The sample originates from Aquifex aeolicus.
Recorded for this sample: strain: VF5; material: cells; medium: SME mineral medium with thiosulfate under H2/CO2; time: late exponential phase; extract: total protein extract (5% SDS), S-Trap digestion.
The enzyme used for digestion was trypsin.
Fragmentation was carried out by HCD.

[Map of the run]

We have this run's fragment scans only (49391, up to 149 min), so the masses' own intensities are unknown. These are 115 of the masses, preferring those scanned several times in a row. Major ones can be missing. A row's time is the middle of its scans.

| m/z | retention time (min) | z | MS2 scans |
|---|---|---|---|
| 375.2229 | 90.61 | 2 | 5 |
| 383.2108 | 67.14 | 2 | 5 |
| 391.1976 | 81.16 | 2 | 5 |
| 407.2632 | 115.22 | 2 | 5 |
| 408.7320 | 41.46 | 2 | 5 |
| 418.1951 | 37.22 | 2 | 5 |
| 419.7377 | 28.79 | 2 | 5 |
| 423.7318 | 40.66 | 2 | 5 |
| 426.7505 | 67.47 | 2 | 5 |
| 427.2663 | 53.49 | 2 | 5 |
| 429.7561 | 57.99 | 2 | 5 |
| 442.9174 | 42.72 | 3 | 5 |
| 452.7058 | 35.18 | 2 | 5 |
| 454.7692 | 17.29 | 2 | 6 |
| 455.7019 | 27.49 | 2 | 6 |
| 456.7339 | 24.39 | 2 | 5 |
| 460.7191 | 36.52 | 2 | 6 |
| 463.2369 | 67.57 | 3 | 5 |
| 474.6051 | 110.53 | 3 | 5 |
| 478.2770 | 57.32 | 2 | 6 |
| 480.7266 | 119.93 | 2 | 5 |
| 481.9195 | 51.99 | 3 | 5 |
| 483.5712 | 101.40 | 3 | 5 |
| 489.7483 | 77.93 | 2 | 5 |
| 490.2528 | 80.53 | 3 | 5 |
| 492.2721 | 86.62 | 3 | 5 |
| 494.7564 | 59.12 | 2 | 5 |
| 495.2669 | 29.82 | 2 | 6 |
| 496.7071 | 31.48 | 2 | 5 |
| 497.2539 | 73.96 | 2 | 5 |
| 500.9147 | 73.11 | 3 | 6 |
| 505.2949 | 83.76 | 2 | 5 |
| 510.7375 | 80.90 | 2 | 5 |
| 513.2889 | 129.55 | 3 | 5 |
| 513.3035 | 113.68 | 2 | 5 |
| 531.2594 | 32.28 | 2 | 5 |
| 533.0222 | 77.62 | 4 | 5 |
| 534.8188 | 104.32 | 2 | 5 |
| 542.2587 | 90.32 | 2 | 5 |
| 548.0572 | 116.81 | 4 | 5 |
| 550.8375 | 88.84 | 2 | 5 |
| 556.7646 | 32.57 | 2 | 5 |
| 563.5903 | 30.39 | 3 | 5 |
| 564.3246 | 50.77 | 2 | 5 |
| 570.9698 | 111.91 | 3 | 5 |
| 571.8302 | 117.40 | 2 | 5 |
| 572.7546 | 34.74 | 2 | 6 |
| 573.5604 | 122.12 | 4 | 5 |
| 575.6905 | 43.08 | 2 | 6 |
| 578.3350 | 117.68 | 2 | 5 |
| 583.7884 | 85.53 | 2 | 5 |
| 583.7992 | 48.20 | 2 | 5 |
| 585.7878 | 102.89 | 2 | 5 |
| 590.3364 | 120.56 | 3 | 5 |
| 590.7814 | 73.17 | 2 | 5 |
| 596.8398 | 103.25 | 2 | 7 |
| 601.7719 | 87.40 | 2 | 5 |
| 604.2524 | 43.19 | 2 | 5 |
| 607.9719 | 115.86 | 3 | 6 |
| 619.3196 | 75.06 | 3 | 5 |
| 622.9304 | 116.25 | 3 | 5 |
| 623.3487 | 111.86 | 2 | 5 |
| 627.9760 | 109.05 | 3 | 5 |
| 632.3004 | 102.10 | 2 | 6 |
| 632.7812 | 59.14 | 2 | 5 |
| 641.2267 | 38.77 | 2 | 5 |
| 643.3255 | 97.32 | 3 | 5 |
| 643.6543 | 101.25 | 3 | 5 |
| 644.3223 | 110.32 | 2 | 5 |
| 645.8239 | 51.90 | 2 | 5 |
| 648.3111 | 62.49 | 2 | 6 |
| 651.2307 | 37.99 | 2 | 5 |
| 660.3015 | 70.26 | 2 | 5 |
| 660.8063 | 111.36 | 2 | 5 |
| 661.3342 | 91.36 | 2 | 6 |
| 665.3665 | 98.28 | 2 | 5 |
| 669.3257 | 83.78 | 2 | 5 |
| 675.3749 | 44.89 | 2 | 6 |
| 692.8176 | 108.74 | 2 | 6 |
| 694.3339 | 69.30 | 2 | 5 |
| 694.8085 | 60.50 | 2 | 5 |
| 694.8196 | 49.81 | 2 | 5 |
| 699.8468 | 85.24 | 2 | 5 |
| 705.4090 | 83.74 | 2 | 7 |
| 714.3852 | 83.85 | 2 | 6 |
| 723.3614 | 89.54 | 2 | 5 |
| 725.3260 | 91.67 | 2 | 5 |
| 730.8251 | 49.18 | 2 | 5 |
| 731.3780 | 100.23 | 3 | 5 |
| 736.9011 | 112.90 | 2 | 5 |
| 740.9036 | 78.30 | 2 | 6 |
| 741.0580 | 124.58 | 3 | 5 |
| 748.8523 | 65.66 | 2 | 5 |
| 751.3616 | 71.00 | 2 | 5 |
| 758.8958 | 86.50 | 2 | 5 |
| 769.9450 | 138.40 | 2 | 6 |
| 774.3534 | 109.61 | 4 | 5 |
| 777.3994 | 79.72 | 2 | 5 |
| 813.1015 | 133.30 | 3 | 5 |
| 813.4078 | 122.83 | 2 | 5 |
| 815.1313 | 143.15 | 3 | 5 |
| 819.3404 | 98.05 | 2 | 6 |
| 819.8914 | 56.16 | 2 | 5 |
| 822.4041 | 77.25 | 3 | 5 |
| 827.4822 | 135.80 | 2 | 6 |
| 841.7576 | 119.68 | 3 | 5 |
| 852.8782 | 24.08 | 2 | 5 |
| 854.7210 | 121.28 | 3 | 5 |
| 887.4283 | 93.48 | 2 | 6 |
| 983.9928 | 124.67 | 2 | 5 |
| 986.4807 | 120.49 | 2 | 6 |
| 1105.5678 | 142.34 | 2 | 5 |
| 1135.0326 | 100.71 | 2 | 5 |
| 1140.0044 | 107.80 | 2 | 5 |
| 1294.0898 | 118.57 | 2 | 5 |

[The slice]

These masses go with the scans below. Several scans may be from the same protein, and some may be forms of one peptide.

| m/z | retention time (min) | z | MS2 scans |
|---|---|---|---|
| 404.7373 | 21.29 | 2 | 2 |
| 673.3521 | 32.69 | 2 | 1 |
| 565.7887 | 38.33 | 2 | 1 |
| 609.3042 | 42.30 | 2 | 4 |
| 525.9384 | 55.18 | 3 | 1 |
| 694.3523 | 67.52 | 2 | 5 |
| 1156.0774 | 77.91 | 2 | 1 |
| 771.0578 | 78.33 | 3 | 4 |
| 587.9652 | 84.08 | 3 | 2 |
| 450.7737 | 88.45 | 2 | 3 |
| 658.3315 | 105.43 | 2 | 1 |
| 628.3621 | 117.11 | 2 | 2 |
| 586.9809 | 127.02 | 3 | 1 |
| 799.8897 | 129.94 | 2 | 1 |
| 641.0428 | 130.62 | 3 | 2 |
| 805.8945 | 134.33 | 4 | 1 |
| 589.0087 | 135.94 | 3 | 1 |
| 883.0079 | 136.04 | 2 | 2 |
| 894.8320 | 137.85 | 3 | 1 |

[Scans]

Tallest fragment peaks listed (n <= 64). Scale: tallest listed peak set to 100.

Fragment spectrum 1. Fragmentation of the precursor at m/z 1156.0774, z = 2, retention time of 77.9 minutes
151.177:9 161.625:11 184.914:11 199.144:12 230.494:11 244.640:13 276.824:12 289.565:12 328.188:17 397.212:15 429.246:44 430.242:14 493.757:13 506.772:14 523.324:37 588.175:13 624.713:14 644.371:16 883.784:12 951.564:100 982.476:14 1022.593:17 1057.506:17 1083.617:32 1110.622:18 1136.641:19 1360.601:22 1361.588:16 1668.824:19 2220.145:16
Proposed peptides:
1. VVESVEGDTC[+57.0215]VNAPPISKPGQK	0.90
Source protein: Transcription termination/antitermination protein NusG (nusG, O67757)
Interpreted peaks:
- 199.144: b2
- 328.188: b3
- 397.212: b4-H2O
- 429.246: y4
- 523.324: internal PPISK
- 644.371: y6
- 951.564: y9
- 1022.593: y10
- 1136.641: y11
- 1360.601: b13
- 1668.824: y16

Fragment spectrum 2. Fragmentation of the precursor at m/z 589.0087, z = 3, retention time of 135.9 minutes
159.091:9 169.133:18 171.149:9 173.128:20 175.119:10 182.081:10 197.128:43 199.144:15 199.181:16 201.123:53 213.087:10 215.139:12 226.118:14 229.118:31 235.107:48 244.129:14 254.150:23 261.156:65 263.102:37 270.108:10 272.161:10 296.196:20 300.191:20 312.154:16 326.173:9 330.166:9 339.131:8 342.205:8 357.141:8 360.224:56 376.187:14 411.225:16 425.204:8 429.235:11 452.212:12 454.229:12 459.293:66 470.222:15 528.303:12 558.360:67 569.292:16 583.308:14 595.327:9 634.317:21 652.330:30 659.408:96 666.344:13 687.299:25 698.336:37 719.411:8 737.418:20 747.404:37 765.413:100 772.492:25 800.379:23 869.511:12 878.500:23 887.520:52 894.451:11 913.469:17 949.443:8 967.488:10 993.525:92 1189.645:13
Proposed peptides:
1. VPVPDGSLIDLTVVVNK	0.98
Source protein: Glyceraldehyde-3-phosphate dehydrogenase (gap, O67161)
Interpreted peaks:
- 169.133: a2
- 171.149: internal VV-CO
- 173.128: internal SL-CO
- 197.128: b2
- 199.144: internal VV
- 201.123: internal SL
- 213.087: internal PD
- 215.139: internal LT
- 229.118: internal ID
- 244.129: y2-NH3
- 261.156: y2
- 270.108: internal PDG
- 296.196: b3
- 300.191: internal TVV
- 312.154: internal VPD
- 330.166: internal DLT
- 342.205: internal LID
- 357.141: internal PDGS
- 360.224: y3
- 429.235: internal SLID
- 459.293: y4
- 470.222: internal PDGSL
- 558.360: y5
- 583.308: internal PDGSLI
- 634.317: b7-H2O
- 652.330: b7
- 659.408: y6
- 737.418: a8
- 747.404: b8-H2O
- 765.413: b8
- 772.492: y7
- 869.511: y8-H2O
- 878.500: b9
- 887.520: y8
- 993.525: b10
- 1189.645: b12-H2O

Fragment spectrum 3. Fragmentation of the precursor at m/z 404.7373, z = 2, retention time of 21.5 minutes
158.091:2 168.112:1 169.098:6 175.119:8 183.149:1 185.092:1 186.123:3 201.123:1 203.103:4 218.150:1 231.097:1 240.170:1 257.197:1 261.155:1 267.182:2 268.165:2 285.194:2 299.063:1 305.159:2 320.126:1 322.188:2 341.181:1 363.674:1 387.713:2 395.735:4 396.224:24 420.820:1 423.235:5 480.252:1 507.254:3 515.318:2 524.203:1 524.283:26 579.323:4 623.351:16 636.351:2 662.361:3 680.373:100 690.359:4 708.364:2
Proposed peptides:
1. KGVTTFR	0.99
Source protein: Transcription termination/antitermination protein NusG (nusG, O67757)
Interpreted peaks:
- 158.091: y1-NH3
- 168.112: b2-H2O
- 169.098: b2-NH3
- 175.119: y1
- 185.092: internal TT-H2O
- 186.123: b2
- 201.123: internal VT
- 203.103: internal TT
- 257.197: a3
- 267.182: b3-H2O
- 268.165: b3-NH3
- 285.194: b3
- 305.159: y2-NH3
- 322.188: y2
- 395.735: p-H2O^2
- 396.224: p-NH3^2
- 423.235: y3
- 507.254: y4-NH3
- 524.283: y4
- 623.351: y5
- 662.361: y6-H2O
- 680.373: y6

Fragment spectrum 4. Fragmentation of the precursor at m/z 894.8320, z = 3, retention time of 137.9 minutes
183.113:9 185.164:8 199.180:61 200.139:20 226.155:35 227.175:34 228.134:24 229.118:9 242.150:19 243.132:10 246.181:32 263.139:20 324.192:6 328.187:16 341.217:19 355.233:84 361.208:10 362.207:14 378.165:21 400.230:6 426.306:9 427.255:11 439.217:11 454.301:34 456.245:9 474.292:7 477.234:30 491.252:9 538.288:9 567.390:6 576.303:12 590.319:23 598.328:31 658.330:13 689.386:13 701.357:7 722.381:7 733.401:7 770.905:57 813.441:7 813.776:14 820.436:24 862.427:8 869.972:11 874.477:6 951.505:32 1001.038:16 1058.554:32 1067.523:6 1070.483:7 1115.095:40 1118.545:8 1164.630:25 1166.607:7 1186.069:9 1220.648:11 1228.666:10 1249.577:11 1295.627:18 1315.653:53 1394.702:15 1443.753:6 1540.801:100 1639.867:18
Proposed peptides:
1. LLQVIDVYVVPKPNLEEC[+57.0215]VLDVK	0.99
Source protein: Nuclease SbcCD subunit D (sbcD, O67727)
Interpreted peaks:
- 199.180: a2
- 200.139: internal QV-CO
- 226.155: internal PK
- 227.175: b2
- 228.134: internal QV
- 229.118: internal ID
- 242.150: internal LQ
- 246.181: y2
- 263.139: internal VY
- 328.187: internal VID
- 341.217: internal LQV
- 355.233: b3
- 361.208: y3
- 362.207: internal VYV
- 378.165: internal DVY
- 426.306: a4
- 427.255: internal VIDV
- 454.301: b4
- 456.245: internal QVID
- 474.292: y4
- 477.234: internal DVYV
- 491.252: internal IDVY
- 567.390: b5
- 658.330: y11^2
- 722.381: y12^2
- 770.905: y13^2
- 820.436: y14^2
- 862.427: y7
- 869.972: y15^2
- 951.505: y16^2
- 1001.038: y17^2
- 1058.554: y18^2
- 1115.095: y19^2
- 1164.630: y20^2
- 1228.666: y21^2
- 1315.653: y11
- 1443.753: y12
- 1540.801: y13
- 1639.867: y14
Probable second peptide in the scan: ELLNAMDEYIPTPQR/2 at m/z 895.44, with b2 243.132, y3 400.230, y5 598.328, y7 874.477, y9 1118.545

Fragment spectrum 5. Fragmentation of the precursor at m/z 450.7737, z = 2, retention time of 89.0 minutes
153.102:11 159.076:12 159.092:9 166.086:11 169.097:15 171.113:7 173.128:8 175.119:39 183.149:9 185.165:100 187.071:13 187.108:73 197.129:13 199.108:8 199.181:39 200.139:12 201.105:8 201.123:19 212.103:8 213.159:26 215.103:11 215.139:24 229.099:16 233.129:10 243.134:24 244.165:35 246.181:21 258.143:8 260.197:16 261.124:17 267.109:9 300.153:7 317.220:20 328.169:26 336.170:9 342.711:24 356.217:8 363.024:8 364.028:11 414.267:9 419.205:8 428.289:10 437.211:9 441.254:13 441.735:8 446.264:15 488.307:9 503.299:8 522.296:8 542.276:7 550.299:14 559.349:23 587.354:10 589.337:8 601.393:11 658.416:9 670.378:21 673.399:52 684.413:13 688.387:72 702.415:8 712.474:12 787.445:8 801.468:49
Proposed peptides:
1. VLELEGLK	0.99
Source protein: Transcription termination/antitermination protein NusG (nusG, O67757)
Interpreted peaks:
- 185.165: a2
- 213.159: b2
- 260.197: y2
- 300.153: internal LEG
- 317.220: y3
- 356.217: internal LEL
- 446.264: y4
- 559.349: y5
- 670.378: y6-H2O
- 688.387: y6
- 801.468: y7

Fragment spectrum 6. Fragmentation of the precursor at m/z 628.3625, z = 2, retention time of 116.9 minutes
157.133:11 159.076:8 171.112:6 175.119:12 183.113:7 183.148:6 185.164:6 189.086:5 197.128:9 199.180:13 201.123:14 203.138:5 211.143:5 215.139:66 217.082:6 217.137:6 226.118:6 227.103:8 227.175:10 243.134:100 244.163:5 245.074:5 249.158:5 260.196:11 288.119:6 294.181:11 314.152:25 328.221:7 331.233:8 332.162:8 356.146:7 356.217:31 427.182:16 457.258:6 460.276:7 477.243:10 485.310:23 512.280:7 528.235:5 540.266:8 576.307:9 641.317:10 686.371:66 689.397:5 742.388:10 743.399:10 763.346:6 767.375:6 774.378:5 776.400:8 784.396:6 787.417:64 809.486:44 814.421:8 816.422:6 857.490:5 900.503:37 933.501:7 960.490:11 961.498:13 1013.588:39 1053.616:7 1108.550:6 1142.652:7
Proposed peptides:
1. LELLTPEEAIK	0.99
Source protein: Nuclease SbcCD subunit D (sbcD, O67727)
Interpreted peaks:
- 199.180: internal LL-CO
- 215.139: a2
- 227.103: internal PE
- 227.175: internal LL
- 243.134: b2
- 260.196: y2
- 328.221: a3
- 331.233: y3
- 356.146: internal PEE
- 356.217: b3
- 427.182: internal PEEA
- 460.276: y4
- 540.266: internal PEEAI
- 686.371: y6
- 787.417: y7
- 900.503: y8
- 1013.588: y9

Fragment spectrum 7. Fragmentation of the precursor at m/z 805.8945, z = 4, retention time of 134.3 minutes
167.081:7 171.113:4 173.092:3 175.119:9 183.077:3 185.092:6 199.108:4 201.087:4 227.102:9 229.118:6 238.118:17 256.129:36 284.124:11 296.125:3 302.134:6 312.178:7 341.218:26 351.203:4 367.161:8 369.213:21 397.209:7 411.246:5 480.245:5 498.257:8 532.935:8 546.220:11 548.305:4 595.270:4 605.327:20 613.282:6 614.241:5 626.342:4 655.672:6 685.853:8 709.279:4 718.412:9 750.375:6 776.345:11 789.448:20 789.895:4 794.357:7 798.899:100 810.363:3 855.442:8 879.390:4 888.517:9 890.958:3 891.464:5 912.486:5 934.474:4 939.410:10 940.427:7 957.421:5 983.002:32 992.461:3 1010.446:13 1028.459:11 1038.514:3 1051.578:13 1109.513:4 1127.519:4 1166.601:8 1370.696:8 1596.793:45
Proposed peptides:
1. EATITDYYAVEPSAIPEGFDYVALGHVHR	0.99
Source protein: Nuclease SbcCD subunit D (sbcD, O67727)
Interpreted peaks:
- 167.081: internal PS-H2O
- 171.113: internal AV
- 173.092: a2
- 175.119: y1
- 183.077: b2-H2O
- 185.092: internal PS
- 199.108: internal EP-CO
- 201.087: b2
- 227.102: internal EP
- 229.118: internal VE
- 238.118: internal PSA-H2O
- 256.129: internal PSA
- 284.124: b3-H2O
- 302.134: b3
- 312.178: y2
- 341.218: internal VALG
- 369.213: internal PSAI
- 397.209: b4-H2O
- 411.246: y3
- 498.257: b5-H2O
- 532.935: y14^3
- 546.220: internal PEGFD
- 548.305: y4
- 605.327: y5
- 613.282: b6-H2O
- 655.672: y18^3
- 685.853: y12^2
- 709.279: internal PEGFDY
- 718.412: y6
- 750.375: y13^2
- 776.345: b7-H2O
- 789.448: y7
- 789.895: y14-H2O^2
- 794.357: b7
- 798.899: y14^2
- 855.442: y15^2
- 888.517: y8
- 890.958: y16^2
- 891.464: y16^2 M+1
- 934.474: y17^2
- 939.410: b8-H2O
- 957.421: b8
- 983.002: y18^2
- 1010.446: b9-H2O
- 1028.459: b9
- 1038.514: y19-H2O^2
- 1051.578: y9
- 1109.513: b10-H2O
- 1127.519: b10
- 1166.601: y10
- 1370.696: y12
- 1596.793: y14

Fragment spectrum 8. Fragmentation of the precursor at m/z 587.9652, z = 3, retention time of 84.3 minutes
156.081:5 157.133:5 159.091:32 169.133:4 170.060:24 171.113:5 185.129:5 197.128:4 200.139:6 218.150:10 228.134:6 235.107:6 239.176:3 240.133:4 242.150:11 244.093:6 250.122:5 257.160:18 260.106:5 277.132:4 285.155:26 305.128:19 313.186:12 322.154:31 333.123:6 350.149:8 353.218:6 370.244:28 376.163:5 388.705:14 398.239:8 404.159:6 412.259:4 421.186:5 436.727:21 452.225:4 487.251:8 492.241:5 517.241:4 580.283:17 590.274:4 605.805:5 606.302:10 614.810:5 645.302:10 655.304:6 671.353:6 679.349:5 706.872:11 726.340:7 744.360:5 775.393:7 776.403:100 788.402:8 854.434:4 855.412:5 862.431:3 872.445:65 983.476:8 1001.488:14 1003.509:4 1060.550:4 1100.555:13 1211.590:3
Proposed peptides:
1. WYALQVEPGKENEAK	0.99
Source protein: Transcription termination/antitermination protein NusG (nusG, O67757)
Interpreted peaks:
- 157.133: internal AL-CO
- 159.091: immonium W
- 185.129: internal AL
- 200.139: y2-H2O
- 218.150: y2
- 228.134: internal QV
- 235.107: internal YA
- 242.150: internal LQ
- 244.093: internal EN
- 313.186: internal ALQ
- 322.154: a2
- 350.149: b2
- 421.186: b3
- 436.727: y8^2
- 492.241: y9-H2O^2
- 590.274: y5
- 605.805: y11-H2O^2
- 606.302: y11-NH3^2
- 614.810: y11^2
- 645.302: b5-NH3
- 655.304: internal PGKENE
- 671.353: y12^2
- 706.872: y13^2
- 775.393: y7
- 788.402: y14^2
- 854.434: y8-H2O
- 855.412: y8-NH3
- 872.445: y8
- 983.476: y9-H2O
- 1001.488: y9
- 1100.555: y10
- 1211.590: y11-NH3

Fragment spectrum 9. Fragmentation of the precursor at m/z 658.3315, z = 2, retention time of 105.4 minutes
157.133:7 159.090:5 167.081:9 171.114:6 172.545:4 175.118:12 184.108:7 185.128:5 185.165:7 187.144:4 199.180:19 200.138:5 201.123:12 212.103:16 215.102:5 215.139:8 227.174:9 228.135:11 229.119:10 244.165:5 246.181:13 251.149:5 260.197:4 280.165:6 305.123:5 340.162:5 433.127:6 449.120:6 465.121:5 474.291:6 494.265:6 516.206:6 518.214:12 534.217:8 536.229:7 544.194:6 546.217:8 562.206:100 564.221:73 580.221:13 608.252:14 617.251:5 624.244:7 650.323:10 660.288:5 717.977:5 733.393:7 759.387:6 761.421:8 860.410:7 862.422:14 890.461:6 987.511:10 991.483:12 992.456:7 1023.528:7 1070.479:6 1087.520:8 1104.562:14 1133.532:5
Against scan 4, this peptide measures about 1366.83 Da lighter. Shared peaks include scan 4's y2, y4 and y7.
Proposed peptides:
1. PNLEEC[+57.0215]VLDVK	0.99
Source protein: Nuclease SbcCD subunit D (sbcD, O67727)
Interpreted peaks:
- 184.108: a2
- 212.103: b2
- 246.181: y2
- 474.291: y4
- 733.393: y6
- 862.422: y7
- 991.483: y8
- 1070.479: b9
- 1087.520: y9-NH3
- 1104.562: y9

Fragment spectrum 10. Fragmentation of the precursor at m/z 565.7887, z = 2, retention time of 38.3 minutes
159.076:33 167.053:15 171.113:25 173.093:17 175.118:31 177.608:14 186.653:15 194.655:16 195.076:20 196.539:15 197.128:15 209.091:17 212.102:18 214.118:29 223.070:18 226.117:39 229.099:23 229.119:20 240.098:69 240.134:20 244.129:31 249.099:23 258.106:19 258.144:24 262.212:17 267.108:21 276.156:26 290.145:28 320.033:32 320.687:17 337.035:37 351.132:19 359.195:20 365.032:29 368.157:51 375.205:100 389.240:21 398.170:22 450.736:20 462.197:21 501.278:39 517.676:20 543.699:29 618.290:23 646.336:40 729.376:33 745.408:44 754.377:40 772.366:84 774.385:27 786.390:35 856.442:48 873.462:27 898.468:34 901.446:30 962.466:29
Proposed peptides:
1. EQQVQELEK	0.99
Source protein: Transcription termination/antitermination protein NusG (nusG, O67757)
Interpreted peaks:
- 240.098: b2-H2O
- 258.106: b2
- 258.144: y2-H2O
- 276.156: y2
- 368.157: b3-H2O
- 389.240: y3
- 646.336: y5
- 745.408: y6
- 856.442: y7-NH3
- 873.462: y7

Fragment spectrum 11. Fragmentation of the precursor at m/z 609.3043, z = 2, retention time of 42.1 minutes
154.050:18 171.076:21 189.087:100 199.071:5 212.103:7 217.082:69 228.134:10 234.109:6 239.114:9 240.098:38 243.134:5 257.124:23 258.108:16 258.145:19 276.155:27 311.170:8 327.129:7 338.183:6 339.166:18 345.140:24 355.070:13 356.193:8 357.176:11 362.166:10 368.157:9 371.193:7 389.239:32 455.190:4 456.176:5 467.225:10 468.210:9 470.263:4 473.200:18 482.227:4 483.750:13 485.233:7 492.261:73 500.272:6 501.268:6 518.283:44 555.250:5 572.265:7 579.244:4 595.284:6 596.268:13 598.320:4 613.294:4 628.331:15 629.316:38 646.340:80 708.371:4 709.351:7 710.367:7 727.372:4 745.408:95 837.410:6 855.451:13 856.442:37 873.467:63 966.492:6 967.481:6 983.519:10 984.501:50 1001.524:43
Against scan 10, the neutral mass is about 87.03 Da heavier. Recurring here: that scan's y2, y3, y5, y6 and y7. Shifted by that mass: scan 10's b2 to 345.140 (b3 here).
Proposed peptides:
1. SEQQVQELEK	0.99
Source protein: Transcription termination/antitermination protein NusG (nusG, O67757)
Interpreted peaks:
- 189.087: a2
- 199.071: b2-H2O
- 217.082: b2
- 228.134: internal QV
- 240.098: internal EQ-H2O
- 243.134: internal EL
- 257.124: internal QQ
- 258.108: internal EQ
- 258.145: y2-H2O
- 276.155: y2
- 327.129: b3-H2O
- 339.166: internal VQE-H2O
- 345.140: b3
- 356.193: internal QQV
- 357.176: internal VQE
- 371.193: internal QEL
- 389.239: y3
- 455.190: b4-H2O
- 456.176: b4-NH3
- 470.263: internal VQEL
- 473.200: b4
- 485.233: internal EQQV
- 492.261: y8-H2O^2
- 500.272: y4-H2O
- 501.268: y8^2
- 518.283: y4
- 572.265: b5
- 628.331: y5-H2O
- 629.316: y5-NH3
- 646.340: y5
- 745.408: y6
- 855.451: y7-H2O
- 856.442: y7-NH3
- 873.467: y7
- 983.519: y8-H2O
- 984.501: y8-NH3
- 1001.524: y8

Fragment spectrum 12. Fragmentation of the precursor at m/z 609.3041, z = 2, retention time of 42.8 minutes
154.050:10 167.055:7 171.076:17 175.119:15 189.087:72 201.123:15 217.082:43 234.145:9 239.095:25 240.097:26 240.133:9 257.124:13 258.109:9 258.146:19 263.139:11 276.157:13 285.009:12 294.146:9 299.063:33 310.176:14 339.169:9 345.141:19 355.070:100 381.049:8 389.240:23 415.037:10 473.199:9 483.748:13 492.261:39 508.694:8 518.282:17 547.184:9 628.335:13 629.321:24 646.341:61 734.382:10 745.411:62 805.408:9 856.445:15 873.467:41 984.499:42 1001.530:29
The same precursor as scan 11. Shared peaks include that scan's b4, y2, y3, y4, y5, y6, y7 and y8.
Proposed peptides:
1. SEQQVQELEK	0.99
Source protein: Transcription termination/antitermination protein NusG (nusG, O67757)
Interpreted peaks:
- 189.087: a2
- 217.082: b2
- 240.097: internal EQ-H2O
- 257.124: internal QQ
- 258.109: internal EQ
- 258.146: y2-H2O
- 276.157: y2
- 345.141: b3
- 389.240: y3
- 473.199: b4
- 492.261: y8-H2O^2
- 518.282: y4
- 628.335: y5-H2O
- 629.321: y5-NH3
- 646.341: y5
- 745.411: y6
- 856.445: y7-NH3
- 873.467: y7
- 984.499: y8-NH3
- 1001.530: y8

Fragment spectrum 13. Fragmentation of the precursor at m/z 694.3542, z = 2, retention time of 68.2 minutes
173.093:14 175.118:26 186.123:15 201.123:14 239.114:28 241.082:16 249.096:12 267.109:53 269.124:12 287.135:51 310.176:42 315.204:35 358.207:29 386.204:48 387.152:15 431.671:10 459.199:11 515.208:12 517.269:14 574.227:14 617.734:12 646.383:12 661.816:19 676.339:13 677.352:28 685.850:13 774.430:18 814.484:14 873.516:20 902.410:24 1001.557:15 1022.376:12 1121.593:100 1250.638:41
Proposed peptides:
1. [+42.0106]-SEQQVQELEKK	0.90
Source protein: Transcription termination/antitermination protein NusG (nusG, O67757)
Interpreted peaks:
- 241.082: b2-H2O
- 387.152: b3
- 515.208: b4
- 646.383: y5
- 685.850: p-NH3^2
- 774.430: y6
- 873.516: y7
- 1001.557: y8

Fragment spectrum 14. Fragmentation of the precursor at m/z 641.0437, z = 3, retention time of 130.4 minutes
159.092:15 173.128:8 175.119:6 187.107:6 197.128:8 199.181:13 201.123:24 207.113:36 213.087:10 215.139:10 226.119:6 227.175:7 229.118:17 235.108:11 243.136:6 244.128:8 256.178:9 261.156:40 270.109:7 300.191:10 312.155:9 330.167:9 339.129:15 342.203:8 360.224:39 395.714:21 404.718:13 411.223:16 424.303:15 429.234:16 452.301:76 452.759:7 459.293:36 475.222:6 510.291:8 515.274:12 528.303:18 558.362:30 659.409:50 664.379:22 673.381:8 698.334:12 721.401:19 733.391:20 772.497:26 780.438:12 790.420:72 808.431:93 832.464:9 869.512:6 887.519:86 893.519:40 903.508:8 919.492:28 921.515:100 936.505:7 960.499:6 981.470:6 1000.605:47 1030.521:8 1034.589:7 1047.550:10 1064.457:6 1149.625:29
Against scan 2, the neutral mass is about 156.11 Da heavier. The peaks in common include scan 2's y2, y3, y4, y5, y6, y7 and y8. Shifted by that mass: scan 2's b3 to 452.301 (b4 here), b7 to 808.431 (b8 here), b8 to 921.515 (b9 here), b10 to 1149.625 (b11 here).
Proposed peptides:
1. RVPVPDGSLIDLTVVVNK	0.99
Source protein: Glyceraldehyde-3-phosphate dehydrogenase (gap, O67161)
Interpreted peaks:
- 173.128: internal SL-CO
- 197.128: internal VP
- 199.181: internal LI-CO
- 201.123: internal SL
- 213.087: internal PD
- 215.139: internal LT
- 227.175: internal LI
- 229.118: internal ID
- 244.128: y2-NH3
- 256.178: b2
- 261.156: y2
- 270.109: internal PDG
- 300.191: internal TVV
- 312.155: internal VPD
- 330.167: internal DLT
- 342.203: internal LID
- 360.224: y3
- 395.714: b8-H2O^2
- 404.718: b8^2
- 424.303: a4
- 429.234: internal SLID
- 452.301: b4
- 459.293: y4
- 558.362: y5
- 659.409: y6
- 664.379: b6
- 673.381: b13-H2O^2
- 721.401: b7
- 772.497: y7
- 780.438: a8
- 790.420: b8-H2O
- 808.431: b8
- 869.512: y8-H2O
- 887.519: y8
- 893.519: a9
- 903.508: b9-H2O
- 921.515: b9
- 1000.605: y9
- 1149.625: b11

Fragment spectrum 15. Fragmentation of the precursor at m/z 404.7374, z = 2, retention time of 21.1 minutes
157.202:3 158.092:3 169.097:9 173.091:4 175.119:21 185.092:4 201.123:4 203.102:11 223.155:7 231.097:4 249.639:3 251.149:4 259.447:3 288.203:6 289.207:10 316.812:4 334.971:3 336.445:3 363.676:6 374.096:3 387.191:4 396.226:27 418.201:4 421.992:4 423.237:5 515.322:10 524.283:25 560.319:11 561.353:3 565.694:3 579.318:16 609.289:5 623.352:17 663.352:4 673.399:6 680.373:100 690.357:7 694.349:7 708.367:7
Same precursor as scan 3 and at about the same time. The peaks in common include scan 3's y1, y3, y4, y5 and y6.
Proposed peptides:
1. KGVTTFR	0.99
Source protein: Transcription termination/antitermination protein NusG (nusG, O67757)
Interpreted peaks:
- 158.092: y1-NH3
- 169.097: b2-NH3
- 175.119: y1
- 185.092: internal TT-H2O
- 201.123: internal VT
- 203.102: internal TT
- 396.226: p-NH3^2
- 423.237: y3
- 524.283: y4
- 623.352: y5
- 663.352: y6-NH3
- 680.373: y6

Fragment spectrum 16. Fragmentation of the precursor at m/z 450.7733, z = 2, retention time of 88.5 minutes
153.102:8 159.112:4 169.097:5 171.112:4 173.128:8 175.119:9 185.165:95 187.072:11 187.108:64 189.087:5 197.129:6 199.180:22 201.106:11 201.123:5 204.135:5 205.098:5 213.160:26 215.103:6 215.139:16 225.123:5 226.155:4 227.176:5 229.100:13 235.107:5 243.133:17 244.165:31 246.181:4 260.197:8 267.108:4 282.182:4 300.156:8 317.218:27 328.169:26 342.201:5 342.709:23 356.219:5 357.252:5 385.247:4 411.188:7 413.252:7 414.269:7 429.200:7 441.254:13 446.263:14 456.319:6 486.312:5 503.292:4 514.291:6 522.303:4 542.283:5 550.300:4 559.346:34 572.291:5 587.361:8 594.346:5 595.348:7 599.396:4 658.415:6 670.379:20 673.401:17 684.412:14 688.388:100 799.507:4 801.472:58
Same precursor as scan 5. Recurring here: that scan's b2, y2, y3, y4, y5, y6 and y7.
Proposed peptides:
1. VLELEGLK	0.99
Source protein: Transcription termination/antitermination protein NusG (nusG, O67757)
Interpreted peaks:
- 171.112: internal GL
- 185.165: a2
- 187.072: internal EG
- 213.160: b2
- 215.139: internal LE-CO
- 225.123: internal LE-H2O
- 243.133: internal LE
- 260.197: y2
- 300.156: internal LEG
- 317.218: y3
- 342.201: b3
- 356.219: internal LEL
- 429.200: internal ELEG
- 446.263: y4
- 559.346: y5
- 670.379: y6-H2O
- 688.388: y6
- 801.472: y7

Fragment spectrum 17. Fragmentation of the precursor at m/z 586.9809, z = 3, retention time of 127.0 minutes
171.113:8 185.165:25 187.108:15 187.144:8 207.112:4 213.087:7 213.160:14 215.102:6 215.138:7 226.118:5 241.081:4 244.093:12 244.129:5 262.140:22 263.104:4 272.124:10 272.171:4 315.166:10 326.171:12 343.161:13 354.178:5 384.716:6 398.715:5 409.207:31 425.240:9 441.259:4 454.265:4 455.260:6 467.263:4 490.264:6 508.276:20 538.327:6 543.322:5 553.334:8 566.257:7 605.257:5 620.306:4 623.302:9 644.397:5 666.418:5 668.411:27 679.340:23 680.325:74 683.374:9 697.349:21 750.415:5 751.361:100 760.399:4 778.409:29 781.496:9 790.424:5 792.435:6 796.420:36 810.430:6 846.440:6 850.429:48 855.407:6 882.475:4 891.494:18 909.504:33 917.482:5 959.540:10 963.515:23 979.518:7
Proposed peptides:
1. ENKPDLVLVAGDVFDK	0.99
Source protein: Nuclease SbcCD subunit D (sbcD, O67727)
Interpreted peaks:
- 171.113: internal VA
- 185.165: internal LV-CO
- 187.108: internal DV-CO
- 213.087: internal PD
- 213.160: internal LV
- 215.102: internal DV
- 226.118: b4-H2O^2
- 244.093: b2
- 244.129: y2-H2O
- 262.140: y2
- 263.104: internal FD
- 272.124: internal GDV
- 326.171: internal PDL
- 343.161: internal VAGD
- 354.178: b3-H2O
- 398.715: b7^2
- 409.207: y3
- 425.240: internal PDLV
- 454.265: internal KPDL
- 455.260: b8^2
- 490.264: y4-H2O
- 508.276: y4
- 566.257: b5-H2O
- 623.302: y5
- 679.340: b6-H2O
- 680.325: y6
- 697.349: b6
- 751.361: y7
- 778.409: b7-H2O
- 796.420: b7
- 850.429: y8
- 891.494: b8-H2O
- 909.504: b8
- 963.515: y9

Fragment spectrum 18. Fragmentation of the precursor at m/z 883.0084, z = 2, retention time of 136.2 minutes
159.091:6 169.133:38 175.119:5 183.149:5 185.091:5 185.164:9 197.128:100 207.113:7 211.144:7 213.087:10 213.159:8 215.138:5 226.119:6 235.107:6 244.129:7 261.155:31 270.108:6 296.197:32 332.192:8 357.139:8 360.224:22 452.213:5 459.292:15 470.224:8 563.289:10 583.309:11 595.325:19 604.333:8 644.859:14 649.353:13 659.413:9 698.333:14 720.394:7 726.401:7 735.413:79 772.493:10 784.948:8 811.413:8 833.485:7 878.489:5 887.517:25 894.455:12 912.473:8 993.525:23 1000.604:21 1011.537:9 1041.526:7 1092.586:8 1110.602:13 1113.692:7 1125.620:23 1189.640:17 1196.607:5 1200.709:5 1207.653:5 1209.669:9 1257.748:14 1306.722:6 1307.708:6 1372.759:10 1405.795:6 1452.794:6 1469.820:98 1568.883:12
The same neutral mass as scan 2, at another charge and at about the same time. Recurring here: scan 2's b9, b10, y2, y3, y4, y6, y7 and y8.
Proposed peptides:
1. VPVPDGSLIDLTVVVNK	0.99
Source protein: Glyceraldehyde-3-phosphate dehydrogenase (gap, O67161)
Interpreted peaks:
- 169.133: a2
- 185.091: internal PD-CO
- 197.128: b2
- 213.087: internal PD
- 215.138: internal LT
- 244.129: y2-NH3
- 261.155: y2
- 270.108: internal PDG
- 296.197: b3
- 357.139: internal PDGS
- 360.224: y3
- 459.292: y4
- 470.224: internal PDGSL
- 583.309: internal PDGSLI
- 659.413: y6
- 726.401: y14-H2O^2
- 735.413: y14^2
- 772.493: y7
- 784.948: y15^2
- 878.489: b9
- 887.517: y8
- 993.525: b10
- 1000.604: y9
- 1113.692: y10
- 1189.640: b12-H2O
- 1200.709: y11
- 1207.653: b12
- 1257.748: y12
- 1306.722: b13
- 1372.759: y13
- 1405.795: b14
- 1452.794: y14-NH3
- 1469.820: y14
- 1568.883: y15

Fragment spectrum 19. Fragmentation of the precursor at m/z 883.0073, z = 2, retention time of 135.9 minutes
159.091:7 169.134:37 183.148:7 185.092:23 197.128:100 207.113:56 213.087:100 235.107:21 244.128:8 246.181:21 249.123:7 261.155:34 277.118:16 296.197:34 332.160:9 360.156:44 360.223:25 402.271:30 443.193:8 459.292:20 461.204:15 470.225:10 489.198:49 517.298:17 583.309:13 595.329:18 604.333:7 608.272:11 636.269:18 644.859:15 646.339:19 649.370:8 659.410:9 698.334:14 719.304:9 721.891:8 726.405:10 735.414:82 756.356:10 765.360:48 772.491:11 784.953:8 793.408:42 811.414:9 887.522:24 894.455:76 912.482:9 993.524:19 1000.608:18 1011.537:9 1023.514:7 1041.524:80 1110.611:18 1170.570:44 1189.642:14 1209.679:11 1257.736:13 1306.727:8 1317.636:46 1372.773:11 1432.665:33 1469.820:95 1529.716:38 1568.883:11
The same precursor as scan 18 and at about the same time. Recurring here: scan 18's y8, y9, y12, y13, y14, y14^2, y15 and y15^2.
Proposed peptides:
1. VPVPDGSLIDLTVVVNK	0.99
Source protein: Glyceraldehyde-3-phosphate dehydrogenase (gap, O67161)
Interpreted peaks:
- 169.134: a2
- 197.128: b2
- 244.128: y2-NH3
- 261.155: y2
- 296.197: b3
- 360.223: y3
- 459.292: y4
- 470.225: internal PDGSL
- 583.309: internal PDGSLI
- 659.410: y6
- 726.405: y14-H2O^2
- 735.414: y14^2
- 772.491: y7
- 784.953: y15^2
- 887.522: y8
- 993.524: b10
- 1000.608: y9
- 1189.642: b12-H2O
- 1257.736: y12
- 1306.727: b13
- 1372.773: y13
- 1469.820: y14
- 1568.883: y15
Probable second peptide in the scan: AYPDFEFTFEDGVVK/2 at m/z 882.41, with b2 235.107, y2 246.181, b3 332.160, y4 402.271, y5 517.298, y6 646.339, y7 793.408, y8 894.455, y9 1041.524, y10 1170.570, y11 1317.636, y12 1432.665, y13 1529.716

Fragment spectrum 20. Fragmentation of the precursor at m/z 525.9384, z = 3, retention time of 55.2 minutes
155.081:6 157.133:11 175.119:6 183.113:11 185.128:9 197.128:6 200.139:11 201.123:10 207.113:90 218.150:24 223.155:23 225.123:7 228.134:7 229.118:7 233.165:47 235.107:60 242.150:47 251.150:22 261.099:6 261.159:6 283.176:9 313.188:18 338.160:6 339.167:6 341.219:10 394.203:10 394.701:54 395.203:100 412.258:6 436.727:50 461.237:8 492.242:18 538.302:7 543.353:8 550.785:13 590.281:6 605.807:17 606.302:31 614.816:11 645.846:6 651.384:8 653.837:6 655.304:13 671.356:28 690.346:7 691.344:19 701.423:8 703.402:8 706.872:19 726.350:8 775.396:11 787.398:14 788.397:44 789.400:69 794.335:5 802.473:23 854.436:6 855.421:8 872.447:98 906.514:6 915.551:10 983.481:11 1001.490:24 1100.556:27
Compared with scan 8, the neutral mass is about 186.08 Da lighter. Shared peaks include scan 8's y7, y8, y8^2, y9, y10, y11^2, y12^2 and y13^2. Moved by the same mass: that scan's b3 to 235.107 (b2 here).
Proposed peptides:
1. YALQVEPGKENEAK	0.99
Source protein: Transcription termination/antitermination protein NusG (nusG, O67757)
Interpreted peaks:
- 155.081: internal PG
- 157.133: internal AL-CO
- 185.128: internal AL
- 200.139: y2-H2O
- 201.123: y2-NH3
- 207.113: a2
- 218.150: y2
- 228.134: internal QV
- 229.118: internal VE
- 235.107: b2
- 242.150: internal LQ
- 283.176: internal PGK
- 313.188: internal ALQ
- 341.219: internal LQV
- 412.258: internal ALQV
- 436.727: y8^2
- 461.237: y4
- 492.242: y9-H2O^2
- 550.785: y10^2
- 590.281: y5
- 605.807: y11-H2O^2
- 606.302: b11-H2O^2
- 614.816: y11^2
- 655.304: internal PGKENE
- 671.356: y12^2
- 706.872: y13^2
- 775.396: y7
- 854.436: y8-H2O
- 855.421: y8-NH3
- 872.447: y8
- 983.481: y9-H2O
- 1001.490: y9
- 1100.556: y10

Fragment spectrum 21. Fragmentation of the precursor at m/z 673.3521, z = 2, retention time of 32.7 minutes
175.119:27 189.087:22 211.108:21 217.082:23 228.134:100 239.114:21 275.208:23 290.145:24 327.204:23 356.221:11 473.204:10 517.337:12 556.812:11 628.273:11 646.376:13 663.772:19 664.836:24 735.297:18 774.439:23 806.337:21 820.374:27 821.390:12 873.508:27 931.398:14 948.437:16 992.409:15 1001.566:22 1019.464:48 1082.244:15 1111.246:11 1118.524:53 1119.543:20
Against scan 13, this peptide measures about 42.00 Da lighter. The peaks in common include scan 13's y5, y6, y7 and y8. Shifted by that mass: that scan's b4 to 473.204.
Proposed peptides:
1. SEQQVQELEKK	0.99
Source protein: Transcription termination/antitermination protein NusG (nusG, O67757)
Interpreted peaks:
- 189.087: a2
- 217.082: b2
- 275.208: y2
- 473.204: b4
- 517.337: y4
- 646.376: y5
- 664.836: p-NH3^2
- 774.439: y6
- 873.508: y7
- 1001.566: y8

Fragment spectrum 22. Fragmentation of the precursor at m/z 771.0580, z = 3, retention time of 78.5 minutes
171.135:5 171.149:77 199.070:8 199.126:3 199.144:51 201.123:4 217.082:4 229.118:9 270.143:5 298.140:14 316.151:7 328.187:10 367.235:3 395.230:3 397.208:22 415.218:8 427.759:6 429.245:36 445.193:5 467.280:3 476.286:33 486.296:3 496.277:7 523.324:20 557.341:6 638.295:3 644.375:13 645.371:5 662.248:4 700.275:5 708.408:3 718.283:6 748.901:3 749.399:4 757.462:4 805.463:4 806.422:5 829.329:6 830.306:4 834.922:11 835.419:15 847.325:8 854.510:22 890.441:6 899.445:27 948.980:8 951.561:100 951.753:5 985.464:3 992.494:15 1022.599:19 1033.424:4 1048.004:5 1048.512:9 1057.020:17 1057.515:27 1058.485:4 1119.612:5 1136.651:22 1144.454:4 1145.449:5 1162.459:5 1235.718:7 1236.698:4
Same neutral mass as scan 1, in a different charge state. Shared peaks include scan 1's b2, b3, y4, y6, y9, y10 and y11.
Proposed peptides:
1. VVESVEGDTC[+57.0215]VNAPPISKPGQK	0.99
Source protein: Transcription termination/antitermination protein NusG (nusG, O67757)
Interpreted peaks:
- 171.149: a2
- 199.070: internal ES-H2O
- 199.144: b2
- 201.123: internal IS
- 217.082: internal ES
- 229.118: internal VE
- 298.140: internal VES-H2O
- 316.151: internal VES
- 328.187: b3
- 395.230: internal PPIS
- 397.208: b4-H2O
- 415.218: b4
- 427.759: y8^2
- 429.245: y4
- 445.193: internal ESVE
- 467.280: y9-H2O^2
- 476.286: y9^2
- 496.277: b5-H2O
- 523.324: internal PPISK
- 557.341: y5
- 644.375: y6
- 748.901: y14^2
- 749.399: y14^2 M+1
- 757.462: y7
- 806.422: y15^2
- 834.922: y16^2
- 835.419: y16^2 M+1
- 854.510: y8
- 890.441: y17-H2O^2
- 899.445: y17^2
- 948.980: y18^2
- 951.561: y9
- 992.494: y19^2
- 1022.599: y10
- 1048.004: y20-H2O^2
- 1048.512: y20-NH3^2
- 1057.020: y20^2
- 1057.515: y20^2 M+1
- 1119.612: y11-NH3
- 1136.651: y11
- 1235.718: y12

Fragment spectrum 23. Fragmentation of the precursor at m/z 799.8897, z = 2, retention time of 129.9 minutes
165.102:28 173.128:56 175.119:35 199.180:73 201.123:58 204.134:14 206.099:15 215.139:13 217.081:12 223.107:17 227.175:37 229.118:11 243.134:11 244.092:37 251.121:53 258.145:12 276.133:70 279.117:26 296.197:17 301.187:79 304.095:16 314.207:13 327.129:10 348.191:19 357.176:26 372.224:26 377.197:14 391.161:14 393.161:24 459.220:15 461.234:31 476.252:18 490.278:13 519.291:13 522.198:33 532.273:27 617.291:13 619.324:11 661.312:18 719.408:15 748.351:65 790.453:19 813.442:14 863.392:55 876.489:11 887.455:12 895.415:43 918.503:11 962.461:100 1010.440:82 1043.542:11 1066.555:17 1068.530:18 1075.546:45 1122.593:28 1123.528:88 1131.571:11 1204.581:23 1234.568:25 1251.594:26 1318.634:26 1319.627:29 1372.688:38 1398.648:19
Proposed peptides:
1. SLFQLDFSEAGQEK	0.99
Source protein: Nuclease SbcCD subunit D (sbcD, O67727)
Interpreted peaks:
- 173.128: a2
- 201.123: b2
- 258.145: y2-H2O
- 348.191: b3
- 357.176: internal QLD
- 459.220: b4-NH3
- 461.234: y4
- 476.252: b4
- 532.273: y5
- 617.291: y11-H2O^2
- 661.312: y6
- 748.351: y7
- 895.415: y8
- 1010.440: y9
- 1123.528: y10
- 1234.568: y11-NH3
- 1251.594: y11
- 1398.648: y12

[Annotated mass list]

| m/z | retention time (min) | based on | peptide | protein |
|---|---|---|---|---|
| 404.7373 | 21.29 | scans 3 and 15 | KGVTTFR | nusG |
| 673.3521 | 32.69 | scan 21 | SEQQVQELEKK | nusG |
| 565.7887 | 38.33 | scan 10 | EQQVQELEK | nusG |
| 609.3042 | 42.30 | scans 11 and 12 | SEQQVQELEK | nusG |
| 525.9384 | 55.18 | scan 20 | YALQVEPGKENEAK | nusG |
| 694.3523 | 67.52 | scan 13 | [+42.0106]-SEQQVQELEKK | nusG |
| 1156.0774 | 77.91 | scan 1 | VVESVEGDTC[+57.0215]VNAPPISKPGQK | nusG |
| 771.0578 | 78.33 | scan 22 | VVESVEGDTC[+57.0215]VNAPPISKPGQK | nusG |
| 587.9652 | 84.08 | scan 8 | WYALQVEPGKENEAK | nusG |
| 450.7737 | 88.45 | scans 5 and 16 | VLELEGLK | nusG |
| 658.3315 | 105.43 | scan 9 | PNLEEC[+57.0215]VLDVK | sbcD |
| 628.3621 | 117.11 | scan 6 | LELLTPEEAIK | sbcD |
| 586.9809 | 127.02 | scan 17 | ENKPDLVLVAGDVFDK | sbcD |
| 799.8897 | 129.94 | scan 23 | SLFQLDFSEAGQEK | sbcD |
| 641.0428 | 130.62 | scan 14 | RVPVPDGSLIDLTVVVNK | gap |
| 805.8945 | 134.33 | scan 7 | EATITDYYAVEPSAIPEGFDYVALGHVHR | sbcD |
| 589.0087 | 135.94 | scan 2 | VPVPDGSLIDLTVVVNK | gap |
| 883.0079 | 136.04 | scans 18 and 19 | VPVPDGSLIDLTVVVNK | gap |
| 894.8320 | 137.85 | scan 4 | LLQVIDVYVVPKPNLEEC[+57.0215]VLDVK | sbcD |

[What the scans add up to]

- Scans 1, 3, 5, 8, 10, 11, 12, 13, 15, 16, 20, 21 and 22: 8 peptides of Transcription termination/antitermination protein NusG (nusG, O67757). These scans cover residues 2-27, 33-40, 81-87 and 95-116 of its 248 residues.
- Scans 2, 14, 18 and 19: 2 peptides of Glyceraldehyde-3-phosphate dehydrogenase (gap, O67161). These scans cover residues 233-250 of its 342 residues.
- Scans 4, 6, 7, 9, 17 and 23: 6 peptides of Nuclease SbcCD subunit D (sbcD, O67727). These scans cover residues 37-52, 96-118, 184-212, 228-241 and 321-331 of its 379 residues.